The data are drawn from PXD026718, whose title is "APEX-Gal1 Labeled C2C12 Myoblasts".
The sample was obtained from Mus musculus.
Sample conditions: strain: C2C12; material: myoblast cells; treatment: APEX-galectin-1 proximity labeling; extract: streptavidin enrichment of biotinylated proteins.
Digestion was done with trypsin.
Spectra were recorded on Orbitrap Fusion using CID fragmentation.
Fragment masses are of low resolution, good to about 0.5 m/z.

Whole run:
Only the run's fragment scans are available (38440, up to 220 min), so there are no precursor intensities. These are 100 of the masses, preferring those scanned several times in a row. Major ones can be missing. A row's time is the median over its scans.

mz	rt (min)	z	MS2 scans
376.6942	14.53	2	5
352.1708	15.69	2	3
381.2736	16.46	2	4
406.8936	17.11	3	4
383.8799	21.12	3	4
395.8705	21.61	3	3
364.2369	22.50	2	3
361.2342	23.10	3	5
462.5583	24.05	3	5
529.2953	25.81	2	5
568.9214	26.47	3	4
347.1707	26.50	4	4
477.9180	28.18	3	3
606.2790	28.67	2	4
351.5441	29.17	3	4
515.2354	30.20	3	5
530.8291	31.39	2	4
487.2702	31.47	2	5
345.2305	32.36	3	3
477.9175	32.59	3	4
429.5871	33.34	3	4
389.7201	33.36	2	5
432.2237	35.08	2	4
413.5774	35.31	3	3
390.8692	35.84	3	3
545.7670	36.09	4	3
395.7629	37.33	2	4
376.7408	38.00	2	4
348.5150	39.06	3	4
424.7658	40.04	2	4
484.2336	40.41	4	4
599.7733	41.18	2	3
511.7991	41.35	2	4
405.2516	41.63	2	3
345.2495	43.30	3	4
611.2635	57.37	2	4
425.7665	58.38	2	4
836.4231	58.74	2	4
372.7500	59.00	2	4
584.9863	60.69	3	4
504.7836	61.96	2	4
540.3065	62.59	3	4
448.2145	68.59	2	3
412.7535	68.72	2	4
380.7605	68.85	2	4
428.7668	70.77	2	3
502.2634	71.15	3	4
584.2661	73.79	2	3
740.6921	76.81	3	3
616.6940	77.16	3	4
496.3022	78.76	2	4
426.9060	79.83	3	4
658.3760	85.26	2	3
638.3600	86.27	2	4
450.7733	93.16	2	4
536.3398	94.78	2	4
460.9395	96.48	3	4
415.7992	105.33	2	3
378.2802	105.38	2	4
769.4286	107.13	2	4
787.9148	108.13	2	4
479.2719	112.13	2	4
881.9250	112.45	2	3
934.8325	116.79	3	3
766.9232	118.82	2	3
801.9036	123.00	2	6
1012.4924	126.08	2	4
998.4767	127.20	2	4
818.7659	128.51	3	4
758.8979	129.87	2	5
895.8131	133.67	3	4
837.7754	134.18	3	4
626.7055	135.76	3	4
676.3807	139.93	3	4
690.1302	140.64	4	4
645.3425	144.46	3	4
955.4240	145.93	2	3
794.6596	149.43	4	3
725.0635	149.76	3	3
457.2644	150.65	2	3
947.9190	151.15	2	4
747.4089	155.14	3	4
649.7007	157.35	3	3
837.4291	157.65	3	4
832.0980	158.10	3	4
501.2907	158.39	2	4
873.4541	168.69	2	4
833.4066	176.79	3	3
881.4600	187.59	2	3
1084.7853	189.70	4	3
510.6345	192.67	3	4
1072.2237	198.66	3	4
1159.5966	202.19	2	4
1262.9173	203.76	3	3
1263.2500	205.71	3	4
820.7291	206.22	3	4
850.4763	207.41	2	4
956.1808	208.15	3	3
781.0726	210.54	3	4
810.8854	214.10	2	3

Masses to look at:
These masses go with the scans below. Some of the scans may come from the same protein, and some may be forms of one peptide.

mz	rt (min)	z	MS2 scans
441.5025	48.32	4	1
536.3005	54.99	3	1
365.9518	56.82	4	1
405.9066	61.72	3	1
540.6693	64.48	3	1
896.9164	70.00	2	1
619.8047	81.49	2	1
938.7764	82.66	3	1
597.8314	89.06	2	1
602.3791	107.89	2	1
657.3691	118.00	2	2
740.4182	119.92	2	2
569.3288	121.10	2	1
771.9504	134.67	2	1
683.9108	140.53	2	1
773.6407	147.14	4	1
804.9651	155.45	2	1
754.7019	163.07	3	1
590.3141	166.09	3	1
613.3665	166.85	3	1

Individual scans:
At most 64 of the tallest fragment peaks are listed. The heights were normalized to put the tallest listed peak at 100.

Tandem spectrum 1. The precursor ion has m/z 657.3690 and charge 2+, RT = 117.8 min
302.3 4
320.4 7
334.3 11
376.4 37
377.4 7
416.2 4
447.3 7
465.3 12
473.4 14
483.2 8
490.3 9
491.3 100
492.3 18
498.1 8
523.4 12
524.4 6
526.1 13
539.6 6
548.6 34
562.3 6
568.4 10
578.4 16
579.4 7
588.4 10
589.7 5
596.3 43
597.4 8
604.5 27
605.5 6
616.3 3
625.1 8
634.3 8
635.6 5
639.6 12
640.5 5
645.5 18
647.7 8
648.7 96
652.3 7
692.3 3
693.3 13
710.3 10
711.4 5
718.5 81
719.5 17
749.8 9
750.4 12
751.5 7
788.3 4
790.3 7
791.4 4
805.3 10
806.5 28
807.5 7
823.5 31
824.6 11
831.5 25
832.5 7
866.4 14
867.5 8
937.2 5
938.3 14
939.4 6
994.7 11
Likeliest peptide: AFTYINLDK[TMT6plex] (99%)
From: Transferrin receptor protein 1 (Tfrc, Q62351)
What each peak is:
302.3 b3-H2O+
376.4 y1+
377.4 y1+ 13C
465.3 b4-H2O+
483.2 b4+
491.3 y2+
492.3 y2+ 13C
498.1 y6++
548.6 y7++
568.4 a5+
578.4 b5-H2O+
579.4 b5-H2O+ 13C
596.3 b5+
597.4 b5+ 13C
604.5 y3+
605.5 y3+ 13C
648.7 precursor-H2O++
692.3 b6-H2O+
693.3 b6-NH3+
710.3 b6+
711.4 b6+ 13C
718.5 y4+
719.5 y4+ 13C
806.5 b7-NH3+
807.5 b7-NH3+ 13C
823.5 b7+
824.6 b7+ 13C
831.5 y5+
832.5 y5+ 13C
938.3 b8+
939.4 b8+ 13C
994.7 y6+

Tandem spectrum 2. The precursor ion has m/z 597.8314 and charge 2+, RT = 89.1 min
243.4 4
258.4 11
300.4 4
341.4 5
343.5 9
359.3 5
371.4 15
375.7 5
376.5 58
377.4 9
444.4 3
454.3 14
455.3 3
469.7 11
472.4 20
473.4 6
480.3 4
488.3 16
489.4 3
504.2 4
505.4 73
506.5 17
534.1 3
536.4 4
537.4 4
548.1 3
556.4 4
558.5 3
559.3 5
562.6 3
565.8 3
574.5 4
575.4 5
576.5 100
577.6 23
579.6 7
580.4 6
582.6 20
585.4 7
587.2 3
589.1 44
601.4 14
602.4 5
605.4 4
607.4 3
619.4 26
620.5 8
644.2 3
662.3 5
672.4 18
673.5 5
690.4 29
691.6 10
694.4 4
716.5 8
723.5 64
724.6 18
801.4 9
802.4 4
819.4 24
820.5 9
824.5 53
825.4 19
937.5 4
Likeliest peptide: AGEITFAEK[TMT6plex] (99%)
From: Transferrin receptor protein 1 (Tfrc, Q62351)
What each peak is:
258.4 b3+
359.3 y1-NH3+
371.4 b4+
376.5 y1+
377.4 y1+ 13C
444.4 a5+
454.3 b5-H2O+
455.3 b5-H2O+ 13C
469.7 y6++
472.4 b5+
473.4 b5+ 13C
505.4 y2+
506.5 y2+ 13C
558.5 y3-H2O+
559.3 y3-NH3+
576.5 y3+
577.6 y3+ 13C
589.1 precursor-H2O++
601.4 b6-H2O+
602.4 b6-H2O+ 13C
619.4 b6+
620.5 b6+ 13C
672.4 b7-H2O+
673.5 b7-H2O+ 13C
690.4 b7+
691.6 b7+ 13C
723.5 y4+
724.6 y4+ 13C
801.4 b8-H2O+
802.4 b8-H2O+ 13C
819.4 b8+
820.5 b8+ 13C
824.5 y5+
825.4 y5+ 13C

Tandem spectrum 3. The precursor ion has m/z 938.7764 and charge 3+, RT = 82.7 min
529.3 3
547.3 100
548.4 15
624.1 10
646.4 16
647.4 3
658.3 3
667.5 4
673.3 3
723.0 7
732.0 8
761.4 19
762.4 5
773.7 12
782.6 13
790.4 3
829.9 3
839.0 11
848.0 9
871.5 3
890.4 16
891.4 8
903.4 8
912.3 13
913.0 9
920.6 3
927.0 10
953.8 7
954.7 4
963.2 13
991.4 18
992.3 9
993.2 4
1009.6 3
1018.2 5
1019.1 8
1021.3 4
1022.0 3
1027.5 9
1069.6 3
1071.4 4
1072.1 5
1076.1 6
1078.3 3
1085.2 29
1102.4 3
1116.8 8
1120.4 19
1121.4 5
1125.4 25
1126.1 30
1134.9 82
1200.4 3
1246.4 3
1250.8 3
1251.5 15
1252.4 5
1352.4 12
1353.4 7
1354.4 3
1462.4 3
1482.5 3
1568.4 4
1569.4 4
Likeliest peptide: LAETEETDK[TMT6plex]SETMETEDVPTSSR (99%)
From: Transferrin receptor protein 1 (Tfrc, Q62351)
What each peak is:
529.3 y5-H2O+
547.3 y5+
548.4 y5+ 13C
624.1 b9++
646.4 y6+
647.4 y6+ 13C
673.3 b6+
732.0 b11++
761.4 y7+
762.4 y7+ 13C
782.6 b12++
839.0 b13-H2O++
848.0 b13++
890.4 y8+
891.4 y8+ 13C
912.3 b14++
963.2 b15++ or y15++
991.4 y9+
992.3 y9+ 13C
1027.5 b16++
1071.4 y17++
1085.2 b17++
1102.4 y10-H2O+
1120.4 y10+
1121.4 y10+ 13C
1125.4 b18-H2O++
1134.9 b18++
1200.4 y19++
1246.4 b9+
1251.5 y11+
1252.4 y11+ 13C
1352.4 y12+
1353.4 y12+ 13C

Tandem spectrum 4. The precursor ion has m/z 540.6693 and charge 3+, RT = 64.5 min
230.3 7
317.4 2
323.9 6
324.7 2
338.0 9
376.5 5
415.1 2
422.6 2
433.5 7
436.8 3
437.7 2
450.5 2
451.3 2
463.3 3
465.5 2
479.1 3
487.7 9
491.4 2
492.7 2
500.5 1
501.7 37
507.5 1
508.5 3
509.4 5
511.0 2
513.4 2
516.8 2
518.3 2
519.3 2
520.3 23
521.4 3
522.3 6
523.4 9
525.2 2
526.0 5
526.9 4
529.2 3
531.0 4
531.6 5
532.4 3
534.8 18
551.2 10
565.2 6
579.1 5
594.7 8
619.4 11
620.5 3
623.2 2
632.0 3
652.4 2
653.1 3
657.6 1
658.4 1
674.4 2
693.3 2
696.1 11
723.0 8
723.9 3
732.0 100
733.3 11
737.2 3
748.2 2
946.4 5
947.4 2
Likeliest peptide: [TMT6plex]-SK[TMT6plex]PTEVSGK[TMT6plex] (99%)
From: Transferrin receptor protein 1 (Tfrc, Q62351)
What each peak is:
338.0 b2++
433.5 y2+
436.8 b4++
501.7 b5++
520.3 y3+
521.4 y3+ 13C
534.8 precursor-H2O+++
551.2 b6++
619.4 y4+
620.5 y4+ 13C
652.4 y8++
674.4 b2+
946.4 y7+
947.4 y7+ 13C

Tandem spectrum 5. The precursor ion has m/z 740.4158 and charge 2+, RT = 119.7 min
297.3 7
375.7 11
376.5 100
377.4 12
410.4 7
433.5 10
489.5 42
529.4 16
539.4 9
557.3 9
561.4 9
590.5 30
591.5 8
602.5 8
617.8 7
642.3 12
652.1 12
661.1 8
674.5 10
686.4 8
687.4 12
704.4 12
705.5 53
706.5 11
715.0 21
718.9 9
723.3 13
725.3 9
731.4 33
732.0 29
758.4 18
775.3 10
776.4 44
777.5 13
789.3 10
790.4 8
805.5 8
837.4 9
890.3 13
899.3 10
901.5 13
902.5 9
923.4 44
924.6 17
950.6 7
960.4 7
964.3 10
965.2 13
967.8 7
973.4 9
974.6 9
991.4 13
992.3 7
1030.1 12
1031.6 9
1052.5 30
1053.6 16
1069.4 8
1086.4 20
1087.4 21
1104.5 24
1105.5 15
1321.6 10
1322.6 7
Likeliest peptide: LNSIEFADTIK[TMT6plex] (99%)
From: Transferrin receptor protein 1 (Tfrc, Q62351)
What each peak is:
297.3 b3-H2O+
376.5 y1+
377.4 y1+ 13C
410.4 b4-H2O+
489.5 y2+
557.3 b5+
590.5 y3+
591.5 y3+ 13C
617.8 y9-H2O++
686.4 b6-H2O+
687.4 b6-NH3+ or y4-H2O+
704.4 b6+
705.5 y4+
706.5 y4+ 13C
731.4 precursor-H2O++
758.4 b7-NH3+ or y5-H2O+
775.3 b7+
776.4 y5+
777.5 y5+ 13C
890.3 b8+
923.4 y6+
973.4 b9-H2O+
991.4 b9+
992.3 b9+ 13C
1052.5 y7+
1053.6 y7+ 13C
1086.4 b10-H2O+
1087.4 b10-NH3+
1104.5 b10+
1105.5 b10+ 13C

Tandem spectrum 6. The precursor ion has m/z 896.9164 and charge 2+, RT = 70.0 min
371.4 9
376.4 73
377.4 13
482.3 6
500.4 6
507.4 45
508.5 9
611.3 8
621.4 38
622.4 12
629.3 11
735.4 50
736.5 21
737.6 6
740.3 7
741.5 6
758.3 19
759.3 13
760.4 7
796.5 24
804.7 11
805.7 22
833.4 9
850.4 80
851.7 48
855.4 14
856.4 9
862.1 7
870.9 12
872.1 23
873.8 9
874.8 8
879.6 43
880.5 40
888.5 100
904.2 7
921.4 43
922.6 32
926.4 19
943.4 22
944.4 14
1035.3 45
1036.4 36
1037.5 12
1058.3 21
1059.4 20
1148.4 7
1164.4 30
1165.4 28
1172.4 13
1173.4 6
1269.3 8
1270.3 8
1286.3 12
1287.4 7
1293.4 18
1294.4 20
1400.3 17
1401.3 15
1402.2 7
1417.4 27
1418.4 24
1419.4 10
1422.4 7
Likeliest peptide: LAADEEENADNNMK[TMT6plex] (99%)
From: Transferrin receptor protein 1 (Tfrc, Q62351)
What each peak is:
376.4 y1+
377.4 y1+ 13C
482.3 b5-H2O+
500.4 b5+
507.4 y2+
508.5 y2+ 13C
611.3 b6-H2O+
621.4 y3+
622.4 y3+ 13C
629.3 b6+
735.4 y4+
736.5 y4+ 13C
740.3 b7-H2O+
758.3 b7+
804.7 y12++
833.4 y5-NH3+
850.4 y5+
855.4 b8-NH3+
856.4 b8-NH3+ 13C
872.1 b8+
904.2 y6-NH3+
921.4 y6+
926.4 b9-NH3+
943.4 b9+
944.4 b9+ 13C
1035.3 y7+
1036.4 y7+ 13C
1058.3 b10+
1164.4 y8+
1165.4 y8+ 13C
1172.4 b11+
1173.4 b11+ 13C
1269.3 b12-NH3+
1270.3 b12-NH3+ 13C
1286.3 b12+
1287.4 b12+ 13C
1293.4 y9+
1400.3 b13-NH3+
1401.3 b13-NH3+ 13C
1417.4 b13+
1418.4 b13+ 13C
1422.4 y10+

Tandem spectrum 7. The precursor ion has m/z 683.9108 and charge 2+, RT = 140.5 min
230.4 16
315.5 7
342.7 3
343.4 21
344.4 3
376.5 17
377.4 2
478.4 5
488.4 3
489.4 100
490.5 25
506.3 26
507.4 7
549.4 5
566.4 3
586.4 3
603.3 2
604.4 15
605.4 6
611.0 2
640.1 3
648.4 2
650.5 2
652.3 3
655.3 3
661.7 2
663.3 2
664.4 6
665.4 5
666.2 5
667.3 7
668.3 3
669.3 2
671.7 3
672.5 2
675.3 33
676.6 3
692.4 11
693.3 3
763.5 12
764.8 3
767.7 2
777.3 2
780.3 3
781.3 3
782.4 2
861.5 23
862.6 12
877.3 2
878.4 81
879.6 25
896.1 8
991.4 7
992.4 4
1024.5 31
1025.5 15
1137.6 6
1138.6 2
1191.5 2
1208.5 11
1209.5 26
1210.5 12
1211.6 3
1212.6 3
Likeliest peptide: [TMT6plex]-LYWADLK[TMT6plex] (99%)
From: Transferrin receptor protein 1 (Tfrc, Q62351)
What each peak is:
343.4 b1+
376.5 y1+
377.4 y1+ 13C
478.4 a2+
488.4 b2-H2O+
489.4 y2+
490.5 y2+ 13C
506.3 b2+
507.4 b2+ 13C
586.4 y3-H2O+
604.4 y3+
605.4 y3+ 13C
664.4 a3+
692.4 b3+
693.3 b3+ 13C
763.5 b4+
861.5 y5+
862.6 y5+ 13C
878.4 b5+
879.6 b5+ 13C
991.4 b6+
992.4 b6+ 13C
1024.5 y6+
1025.5 y6+ 13C

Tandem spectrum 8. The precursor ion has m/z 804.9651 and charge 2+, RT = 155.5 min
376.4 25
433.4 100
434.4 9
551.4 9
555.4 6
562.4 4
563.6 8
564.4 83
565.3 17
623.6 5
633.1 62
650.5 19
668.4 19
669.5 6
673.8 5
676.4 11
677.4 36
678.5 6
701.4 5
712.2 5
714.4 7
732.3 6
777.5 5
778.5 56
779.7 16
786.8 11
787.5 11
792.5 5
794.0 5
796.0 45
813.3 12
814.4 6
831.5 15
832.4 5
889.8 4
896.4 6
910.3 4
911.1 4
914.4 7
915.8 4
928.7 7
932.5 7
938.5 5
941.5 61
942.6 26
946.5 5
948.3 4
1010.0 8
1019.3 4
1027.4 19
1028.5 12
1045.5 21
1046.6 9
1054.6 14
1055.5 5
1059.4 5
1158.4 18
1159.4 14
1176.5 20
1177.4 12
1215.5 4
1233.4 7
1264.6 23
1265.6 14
Likeliest peptide: VSASPLLYTLMGK[TMT6plex] (99%)
From: Transferrin receptor protein 1 (Tfrc, Q62351)
What each peak is:
376.4 y1+
433.4 y2+
434.4 y2+ 13C
555.4 b6+
564.4 y3+
565.3 y3+ 13C
633.1 y9++
668.4 b7+
669.5 b7+ 13C
676.4 y10++
677.4 y4+
678.5 y4+ 13C
778.5 y5+
779.7 y5+ 13C
796.0 precursor-H2O++
831.5 b8+
832.4 b8+ 13C
914.4 b9-H2O+
932.5 b9+
941.5 y6+
942.6 y6+ 13C
1045.5 b10+
1046.6 b10+ 13C
1054.6 y7+
1055.5 y7+ 13C

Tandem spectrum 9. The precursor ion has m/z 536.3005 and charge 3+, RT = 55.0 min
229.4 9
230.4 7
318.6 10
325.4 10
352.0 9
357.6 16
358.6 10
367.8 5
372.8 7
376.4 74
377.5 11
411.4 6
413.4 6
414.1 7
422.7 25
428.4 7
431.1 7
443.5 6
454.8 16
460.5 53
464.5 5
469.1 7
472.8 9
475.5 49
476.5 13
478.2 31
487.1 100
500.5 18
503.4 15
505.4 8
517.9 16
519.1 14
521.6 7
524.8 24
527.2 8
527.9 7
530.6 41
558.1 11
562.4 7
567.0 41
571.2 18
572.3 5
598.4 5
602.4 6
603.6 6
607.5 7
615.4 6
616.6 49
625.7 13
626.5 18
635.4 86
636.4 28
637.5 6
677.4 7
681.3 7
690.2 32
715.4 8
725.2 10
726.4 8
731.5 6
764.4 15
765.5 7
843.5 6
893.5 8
Likeliest peptide: VEQK[TMT6plex]EEC[Carbamidomethyl]VK[TMT6plex] (99%)
From: Transferrin receptor protein 1 (Tfrc, Q62351)
What each peak is:
229.4 b2+
318.6 y3++
376.4 y1+
377.5 y1+ 13C
422.7 b5++
460.5 y7+++
475.5 y2+
476.5 y2+ 13C
487.1 b6++
530.6 precursor-H2O+++
558.1 b7-H2O++
567.0 b7++
616.6 b8++
635.4 y3+
636.4 y3+ 13C
690.2 y7++
764.4 y4+
765.5 y4+ 13C
843.5 b5+
893.5 y5+

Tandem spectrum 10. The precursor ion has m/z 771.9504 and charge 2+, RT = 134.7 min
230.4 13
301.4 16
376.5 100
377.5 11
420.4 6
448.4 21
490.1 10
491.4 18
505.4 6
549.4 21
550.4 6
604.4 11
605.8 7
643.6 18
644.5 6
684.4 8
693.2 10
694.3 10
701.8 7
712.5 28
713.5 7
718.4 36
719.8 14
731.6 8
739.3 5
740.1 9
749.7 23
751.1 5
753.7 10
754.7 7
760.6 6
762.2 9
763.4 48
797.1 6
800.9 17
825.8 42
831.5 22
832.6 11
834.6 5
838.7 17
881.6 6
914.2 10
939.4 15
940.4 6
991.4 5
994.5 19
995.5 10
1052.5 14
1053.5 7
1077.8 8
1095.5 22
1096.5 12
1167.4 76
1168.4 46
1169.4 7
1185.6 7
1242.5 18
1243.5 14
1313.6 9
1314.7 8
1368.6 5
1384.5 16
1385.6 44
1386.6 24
Relative to scan 1, this peptide measures about 229.16 Da heavier. Recurring here: that scan's y1+, y2+, y3+, y4+, y5+ and y6+. Shifted by that mass: that scan's b4+ to 712.5, b6+ to 939.4, b7+ to 1052.5, b8+ to 1167.4.
Likeliest peptide: [TMT6plex]-AFTYINLDK[TMT6plex] (99%)
From: Transferrin receptor protein 1 (Tfrc, Q62351)
What each peak is:
301.4 b1+
376.5 y1+
377.5 y1+ 13C
420.4 a2+
448.4 b2+
491.4 y2+
549.4 b3+
550.4 b3+ 13C
604.4 y3+
684.4 a4+
694.3 b4-H2O+
712.5 b4+
713.5 b4+ 13C
718.4 y4+
763.4 precursor-H2O++
831.5 y5+
832.6 y5+ 13C
939.4 b6+
940.4 b6+ 13C
994.5 y6+
995.5 y6+ 13C
1052.5 b7+
1053.5 b7+ 13C
1095.5 y7+
1096.5 y7+ 13C
1167.4 b8+
1168.4 b8+ 13C
1242.5 y8+
1243.5 y8+ 13C

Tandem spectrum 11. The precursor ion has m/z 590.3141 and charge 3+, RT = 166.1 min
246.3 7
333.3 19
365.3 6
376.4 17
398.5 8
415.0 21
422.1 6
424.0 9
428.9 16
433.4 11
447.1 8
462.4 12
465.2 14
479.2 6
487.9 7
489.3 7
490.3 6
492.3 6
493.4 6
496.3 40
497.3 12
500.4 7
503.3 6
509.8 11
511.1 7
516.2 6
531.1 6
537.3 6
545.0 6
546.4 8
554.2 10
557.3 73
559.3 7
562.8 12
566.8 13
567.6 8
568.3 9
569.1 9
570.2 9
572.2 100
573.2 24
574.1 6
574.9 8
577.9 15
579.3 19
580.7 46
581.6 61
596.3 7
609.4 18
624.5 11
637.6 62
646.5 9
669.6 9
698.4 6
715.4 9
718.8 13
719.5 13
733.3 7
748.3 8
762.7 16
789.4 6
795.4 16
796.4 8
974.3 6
Likeliest peptide: [TMT6plex]-DMGLSLQWLYSAR (90%)
From: Transferrin receptor protein 1 (Tfrc, Q62351)
What each peak is:
246.3 y2+
333.3 y3+
398.5 y6++
415.0 b6-H2O++
424.0 b6++
462.4 y7++
487.9 b7++
496.3 y4+
497.3 y4+ 13C
562.8 y9++
572.2 b8-H2O++
580.7 b8++
609.4 y5+
637.6 b9++
646.5 b4+
715.4 b5-H2O+
718.8 b10++
733.3 b5+
762.7 b11++
795.4 y6+
796.4 y6+ 13C

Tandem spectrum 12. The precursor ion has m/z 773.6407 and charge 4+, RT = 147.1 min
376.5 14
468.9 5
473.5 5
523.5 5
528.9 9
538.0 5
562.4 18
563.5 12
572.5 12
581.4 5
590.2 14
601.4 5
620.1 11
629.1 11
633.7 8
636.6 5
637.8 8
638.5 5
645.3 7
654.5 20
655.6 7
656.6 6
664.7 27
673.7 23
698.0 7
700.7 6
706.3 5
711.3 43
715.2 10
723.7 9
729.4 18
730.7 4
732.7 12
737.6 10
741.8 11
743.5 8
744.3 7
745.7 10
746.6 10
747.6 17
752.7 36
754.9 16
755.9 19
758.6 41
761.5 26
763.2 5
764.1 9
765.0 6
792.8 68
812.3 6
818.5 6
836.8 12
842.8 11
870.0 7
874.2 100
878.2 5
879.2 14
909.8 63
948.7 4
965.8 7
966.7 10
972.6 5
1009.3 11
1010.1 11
Likeliest peptide: EAGSQK[TMT6plex]DESLAYYIENQFHEFK[TMT6plex] (99%)
From: Transferrin receptor protein 1 (Tfrc, Q62351)
What each peak is:
376.5 y1+
523.5 y2+
637.8 b10++
654.5 y8++
673.7 b11++ or y14+++
711.3 y9++
754.9 b12++ or y16+++
792.8 y10++
836.8 b13++
874.2 y11++
909.8 y12++

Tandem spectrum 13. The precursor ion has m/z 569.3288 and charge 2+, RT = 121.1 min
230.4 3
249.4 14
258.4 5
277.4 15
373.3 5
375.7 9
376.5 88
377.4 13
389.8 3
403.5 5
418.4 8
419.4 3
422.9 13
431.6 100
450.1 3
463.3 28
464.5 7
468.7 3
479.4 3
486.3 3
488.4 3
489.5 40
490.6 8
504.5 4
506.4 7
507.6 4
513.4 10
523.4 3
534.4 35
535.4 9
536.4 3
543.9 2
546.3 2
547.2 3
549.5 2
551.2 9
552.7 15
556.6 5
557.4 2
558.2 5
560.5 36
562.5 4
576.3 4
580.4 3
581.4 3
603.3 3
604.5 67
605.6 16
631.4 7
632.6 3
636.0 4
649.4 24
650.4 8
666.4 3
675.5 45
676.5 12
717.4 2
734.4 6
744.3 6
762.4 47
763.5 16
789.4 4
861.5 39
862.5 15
Relative to scan 7, this peptide measures about 229.16 Da lighter. The peaks in common include scan 7's y1+, y2+, y3+ and y5+. Shifted by that mass: scan 7's b2+ to 277.4, b3+ to 463.3, b4+ to 534.4, b5+ to 649.4, b6+ to 762.4.
Likeliest peptide: LYWADLK[TMT6plex] (98%)
From: Transferrin receptor protein 1 (Tfrc, Q62351)
What each peak is:
249.4 a2+
277.4 b2+
376.5 y1+
377.4 y1+ 13C
431.6 y5++
463.3 b3+
464.5 b3+ 13C
489.5 y2+
490.6 y2+ 13C
506.4 a4+
534.4 b4+
535.4 b4+ 13C
560.5 precursor-H2O++
604.5 y3+
605.6 y3+ 13C
631.4 b5-H2O+
649.4 b5+
650.4 b5+ 13C
675.5 y4+
676.5 y4+ 13C
762.4 b6+
763.5 b6+ 13C
861.5 y5+
862.5 y5+ 13C

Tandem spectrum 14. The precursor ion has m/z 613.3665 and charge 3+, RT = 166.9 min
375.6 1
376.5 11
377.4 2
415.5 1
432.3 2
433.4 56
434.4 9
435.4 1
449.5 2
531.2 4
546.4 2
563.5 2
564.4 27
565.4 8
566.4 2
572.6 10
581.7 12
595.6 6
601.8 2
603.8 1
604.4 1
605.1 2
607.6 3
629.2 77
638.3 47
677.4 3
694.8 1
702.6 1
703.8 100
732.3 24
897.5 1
Relative to scan 8, this peptide measures about 229.16 Da heavier. The peaks in common include scan 8's y1+, y2+, y3+ and y4+.
Likeliest peptide: [TMT6plex]-VSASPLLYTLMGK[TMT6plex] (90%)
From: Transferrin receptor protein 1 (Tfrc, Q62351)
What each peak is:
376.5 y1+
377.4 y1+ 13C
433.4 y2+
434.4 y2+ 13C
449.5 b7++
531.2 b8++
564.4 y3+
565.4 y3+ 13C
572.6 b9-H2O++
581.7 b9++
607.6 precursor-H2O+++
629.2 b10-H2O++
638.3 b10++
677.4 y4+
703.8 b11++
732.3 b12++

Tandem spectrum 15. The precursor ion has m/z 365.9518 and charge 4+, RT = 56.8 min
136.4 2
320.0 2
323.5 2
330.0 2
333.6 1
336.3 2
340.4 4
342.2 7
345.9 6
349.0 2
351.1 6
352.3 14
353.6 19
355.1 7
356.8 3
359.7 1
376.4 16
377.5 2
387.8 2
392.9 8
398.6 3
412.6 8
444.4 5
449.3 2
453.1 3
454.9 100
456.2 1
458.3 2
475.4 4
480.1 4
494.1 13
Likeliest peptide: VWRDEHYVK[TMT6plex] (99%)
From: Transferrin receptor protein 1 (Tfrc, Q62351)
What each peak is:
376.4 y1+
377.5 y1+ 13C
392.9 y7+++
412.6 b6++
454.9 y8+++
475.4 y2+
494.1 b7++

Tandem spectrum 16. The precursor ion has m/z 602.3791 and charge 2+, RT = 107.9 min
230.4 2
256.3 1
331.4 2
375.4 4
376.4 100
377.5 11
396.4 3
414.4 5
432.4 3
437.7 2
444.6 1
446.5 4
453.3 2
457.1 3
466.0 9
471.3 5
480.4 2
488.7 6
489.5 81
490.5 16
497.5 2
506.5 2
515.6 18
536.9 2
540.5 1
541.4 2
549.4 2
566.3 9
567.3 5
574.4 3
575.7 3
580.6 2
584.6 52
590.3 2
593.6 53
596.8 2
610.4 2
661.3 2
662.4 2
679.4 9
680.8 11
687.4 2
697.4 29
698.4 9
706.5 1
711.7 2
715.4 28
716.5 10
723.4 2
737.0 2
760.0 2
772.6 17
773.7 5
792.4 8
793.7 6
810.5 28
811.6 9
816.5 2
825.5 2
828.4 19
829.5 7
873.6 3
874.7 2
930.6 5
Likeliest peptide: SSVGTGLLLK[TMT6plex] (99%)
From: Transferrin receptor protein 1 (Tfrc, Q62351)
What each peak is:
376.4 y1+
377.5 y1+ 13C
414.4 b5-H2O+
432.4 b5+
466.0 y7++
489.5 y2+
490.5 y2+ 13C
515.6 y8++
574.4 a7+
584.6 y3-H2O+
593.6 precursor-H2O++
697.4 b8-H2O+ or y4-H2O+
715.4 b8+ or y4+
772.6 y5+
773.7 y5+ 13C
810.5 b9-H2O+
811.6 b9-H2O+ 13C
828.4 b9+
829.5 b9+ 13C
873.6 y6+
874.7 y6+ 13C
930.6 y7+

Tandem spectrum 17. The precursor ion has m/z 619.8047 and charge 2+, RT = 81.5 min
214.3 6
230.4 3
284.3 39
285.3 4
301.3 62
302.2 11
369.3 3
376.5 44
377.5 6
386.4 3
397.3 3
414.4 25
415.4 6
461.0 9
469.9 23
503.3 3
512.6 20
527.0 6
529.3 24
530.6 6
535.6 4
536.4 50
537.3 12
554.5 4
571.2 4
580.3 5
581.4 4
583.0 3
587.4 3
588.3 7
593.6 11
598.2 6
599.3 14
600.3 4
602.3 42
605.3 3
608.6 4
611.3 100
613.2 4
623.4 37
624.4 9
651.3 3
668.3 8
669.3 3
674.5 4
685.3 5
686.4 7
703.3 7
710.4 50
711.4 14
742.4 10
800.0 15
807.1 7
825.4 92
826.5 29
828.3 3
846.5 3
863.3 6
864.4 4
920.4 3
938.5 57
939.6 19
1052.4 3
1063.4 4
Likeliest peptide: WNIDSSC[Carbamidomethyl]K[TMT6plex] (99%)
From: Transferrin receptor protein 1 (Tfrc, Q62351)
What each peak is:
284.3 b2-NH3+
301.3 b2+
376.5 y1+
377.5 y1+ 13C
386.4 a3+
397.3 b3-NH3+
414.4 b3+
415.4 b3+ 13C
461.0 y6-H2O++
469.9 y6++
527.0 y7++
529.3 b4+
536.4 y2+
537.3 y2+ 13C
599.3 b5-NH3+
600.3 b5-NH3+ 13C
611.3 precursor-H2O++
623.4 y3+
624.4 y3+ 13C
685.3 b6-H2O+
686.4 b6-NH3+
703.3 b6+
710.4 y4+
711.4 y4+ 13C
825.4 y5+
826.5 y5+ 13C
846.5 b7-NH3+
863.3 b7+
864.4 b7+ 13C
938.5 y6+
939.6 y6+ 13C

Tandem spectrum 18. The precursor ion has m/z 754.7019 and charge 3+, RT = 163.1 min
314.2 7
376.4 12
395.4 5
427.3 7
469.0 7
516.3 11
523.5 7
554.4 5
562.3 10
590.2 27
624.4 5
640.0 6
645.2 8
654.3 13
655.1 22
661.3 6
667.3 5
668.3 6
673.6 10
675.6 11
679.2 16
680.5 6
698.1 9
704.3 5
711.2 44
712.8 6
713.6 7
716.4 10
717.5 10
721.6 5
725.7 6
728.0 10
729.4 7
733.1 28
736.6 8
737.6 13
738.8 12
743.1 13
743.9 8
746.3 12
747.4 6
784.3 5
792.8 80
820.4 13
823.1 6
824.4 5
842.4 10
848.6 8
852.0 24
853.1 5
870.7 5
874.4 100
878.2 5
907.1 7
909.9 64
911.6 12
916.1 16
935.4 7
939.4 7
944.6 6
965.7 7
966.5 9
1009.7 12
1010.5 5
Relative to scan 12, this peptide measures about 829.45 Da lighter. Shared peaks include that scan's y1+, y2+, y8++, y9++, y10++, y11++ and y12++.
Likeliest peptide: DESLAYYIENQFHEFK[TMT6plex] (99%)
From: Transferrin receptor protein 1 (Tfrc, Q62351)
What each peak is:
314.2 b3-H2O+
376.4 y1+
516.3 b5+
523.5 y2+
654.3 y8++
661.3 b6-H2O+
673.6 y14+++
679.2 b6+
711.2 y9++
737.6 b12++
792.8 y10++
824.4 b7-H2O+
842.4 b7+
870.7 b14++
874.4 y11++
909.9 y12++
1009.7 y14++

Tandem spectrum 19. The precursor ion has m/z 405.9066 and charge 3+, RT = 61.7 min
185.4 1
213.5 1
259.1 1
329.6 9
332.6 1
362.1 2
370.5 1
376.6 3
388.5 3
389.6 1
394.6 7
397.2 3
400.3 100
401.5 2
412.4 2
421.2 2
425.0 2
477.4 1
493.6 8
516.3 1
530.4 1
Likeliest peptide: LVHANFGTK[TMT6plex] (90%)
From: Transferrin receptor protein 1 (Tfrc, Q62351)
What each peak is:
329.6 y7-H2O+++
376.6 y1+
400.3 precursor-H2O+++
493.6 y7-H2O++

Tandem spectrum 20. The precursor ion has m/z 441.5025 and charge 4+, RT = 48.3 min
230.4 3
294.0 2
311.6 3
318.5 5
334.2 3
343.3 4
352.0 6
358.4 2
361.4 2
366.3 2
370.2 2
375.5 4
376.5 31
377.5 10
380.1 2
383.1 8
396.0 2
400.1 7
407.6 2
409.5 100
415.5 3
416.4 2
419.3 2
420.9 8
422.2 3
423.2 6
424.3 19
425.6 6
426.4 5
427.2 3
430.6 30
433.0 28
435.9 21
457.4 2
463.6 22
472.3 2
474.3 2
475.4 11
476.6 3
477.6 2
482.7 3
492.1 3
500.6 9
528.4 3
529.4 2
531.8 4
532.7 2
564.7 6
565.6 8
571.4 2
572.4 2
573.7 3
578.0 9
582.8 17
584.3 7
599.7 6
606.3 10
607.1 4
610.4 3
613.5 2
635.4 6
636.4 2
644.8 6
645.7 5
Against scan 9, the neutral mass is about 156.10 Da heavier. Recurring here: scan 9's y1+, y2+ and y3+. Moved by the same mass, divided by the ion's charge: that scan's b5++ to 500.6 (b6++ here).
Likeliest peptide: RVEQK[TMT6plex]EEC[Carbamidomethyl]VK[TMT6plex] (90%)
From: Transferrin receptor protein 1 (Tfrc, Q62351)
What each peak is:
376.5 y1+
377.5 y1+ 13C
383.1 y4++
430.6 b8+++
435.9 b5++
463.6 b9+++
475.4 y2+
476.6 y2+ 13C
500.6 b6++
635.4 y3+
636.4 y3+ 13C

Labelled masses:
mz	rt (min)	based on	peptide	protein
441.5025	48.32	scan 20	RVEQK[TMT6plex]EEC[Carbamidomethyl]VK[TMT6plex]	Tfrc
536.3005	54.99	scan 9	VEQK[TMT6plex]EEC[Carbamidomethyl]VK[TMT6plex]	Tfrc
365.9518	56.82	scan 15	VWRDEHYVK[TMT6plex]	Tfrc
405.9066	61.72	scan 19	LVHANFGTK[TMT6plex]	Tfrc
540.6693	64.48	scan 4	[TMT6plex]-SK[TMT6plex]PTEVSGK[TMT6plex]	Tfrc
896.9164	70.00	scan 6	LAADEEENADNNMK[TMT6plex]	Tfrc
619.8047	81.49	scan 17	WNIDSSC[Carbamidomethyl]K[TMT6plex]	Tfrc
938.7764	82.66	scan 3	LAETEETDK[TMT6plex]SETMETEDVPTSSR	Tfrc
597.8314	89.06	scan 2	AGEITFAEK[TMT6plex]	Tfrc
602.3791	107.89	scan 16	SSVGTGLLLK[TMT6plex]	Tfrc
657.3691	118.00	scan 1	AFTYINLDK[TMT6plex]	Tfrc
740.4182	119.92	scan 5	LNSIEFADTIK[TMT6plex]	Tfrc
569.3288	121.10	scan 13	LYWADLK[TMT6plex]	Tfrc
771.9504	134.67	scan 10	[TMT6plex]-AFTYINLDK[TMT6plex]	Tfrc
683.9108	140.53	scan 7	[TMT6plex]-LYWADLK[TMT6plex]	Tfrc
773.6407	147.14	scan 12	EAGSQK[TMT6plex]DESLAYYIENQFHEFK[TMT6plex]	Tfrc
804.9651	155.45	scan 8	VSASPLLYTLMGK[TMT6plex]	Tfrc
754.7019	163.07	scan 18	DESLAYYIENQFHEFK[TMT6plex]	Tfrc
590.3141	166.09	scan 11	[TMT6plex]-DMGLSLQWLYSAR	Tfrc
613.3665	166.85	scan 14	[TMT6plex]-VSASPLLYTLMGK[TMT6plex]	Tfrc

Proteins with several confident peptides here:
- Scans 1, 2, 3, 4, 5, 6, 7, 8, 9, 10, 11, 12, 13, 14, 15, 16, 17, 18, 19 and 20: 17 peptides of Transferrin receptor protein 1 (Tfrc, Q62351). These scans cover residues 40-53, 91-130, 137-147, 158-179, 183-191, 225-242, 261-269, 359-366, 422-431, 481-489, 499-511 and 637-649 of its 763 residues.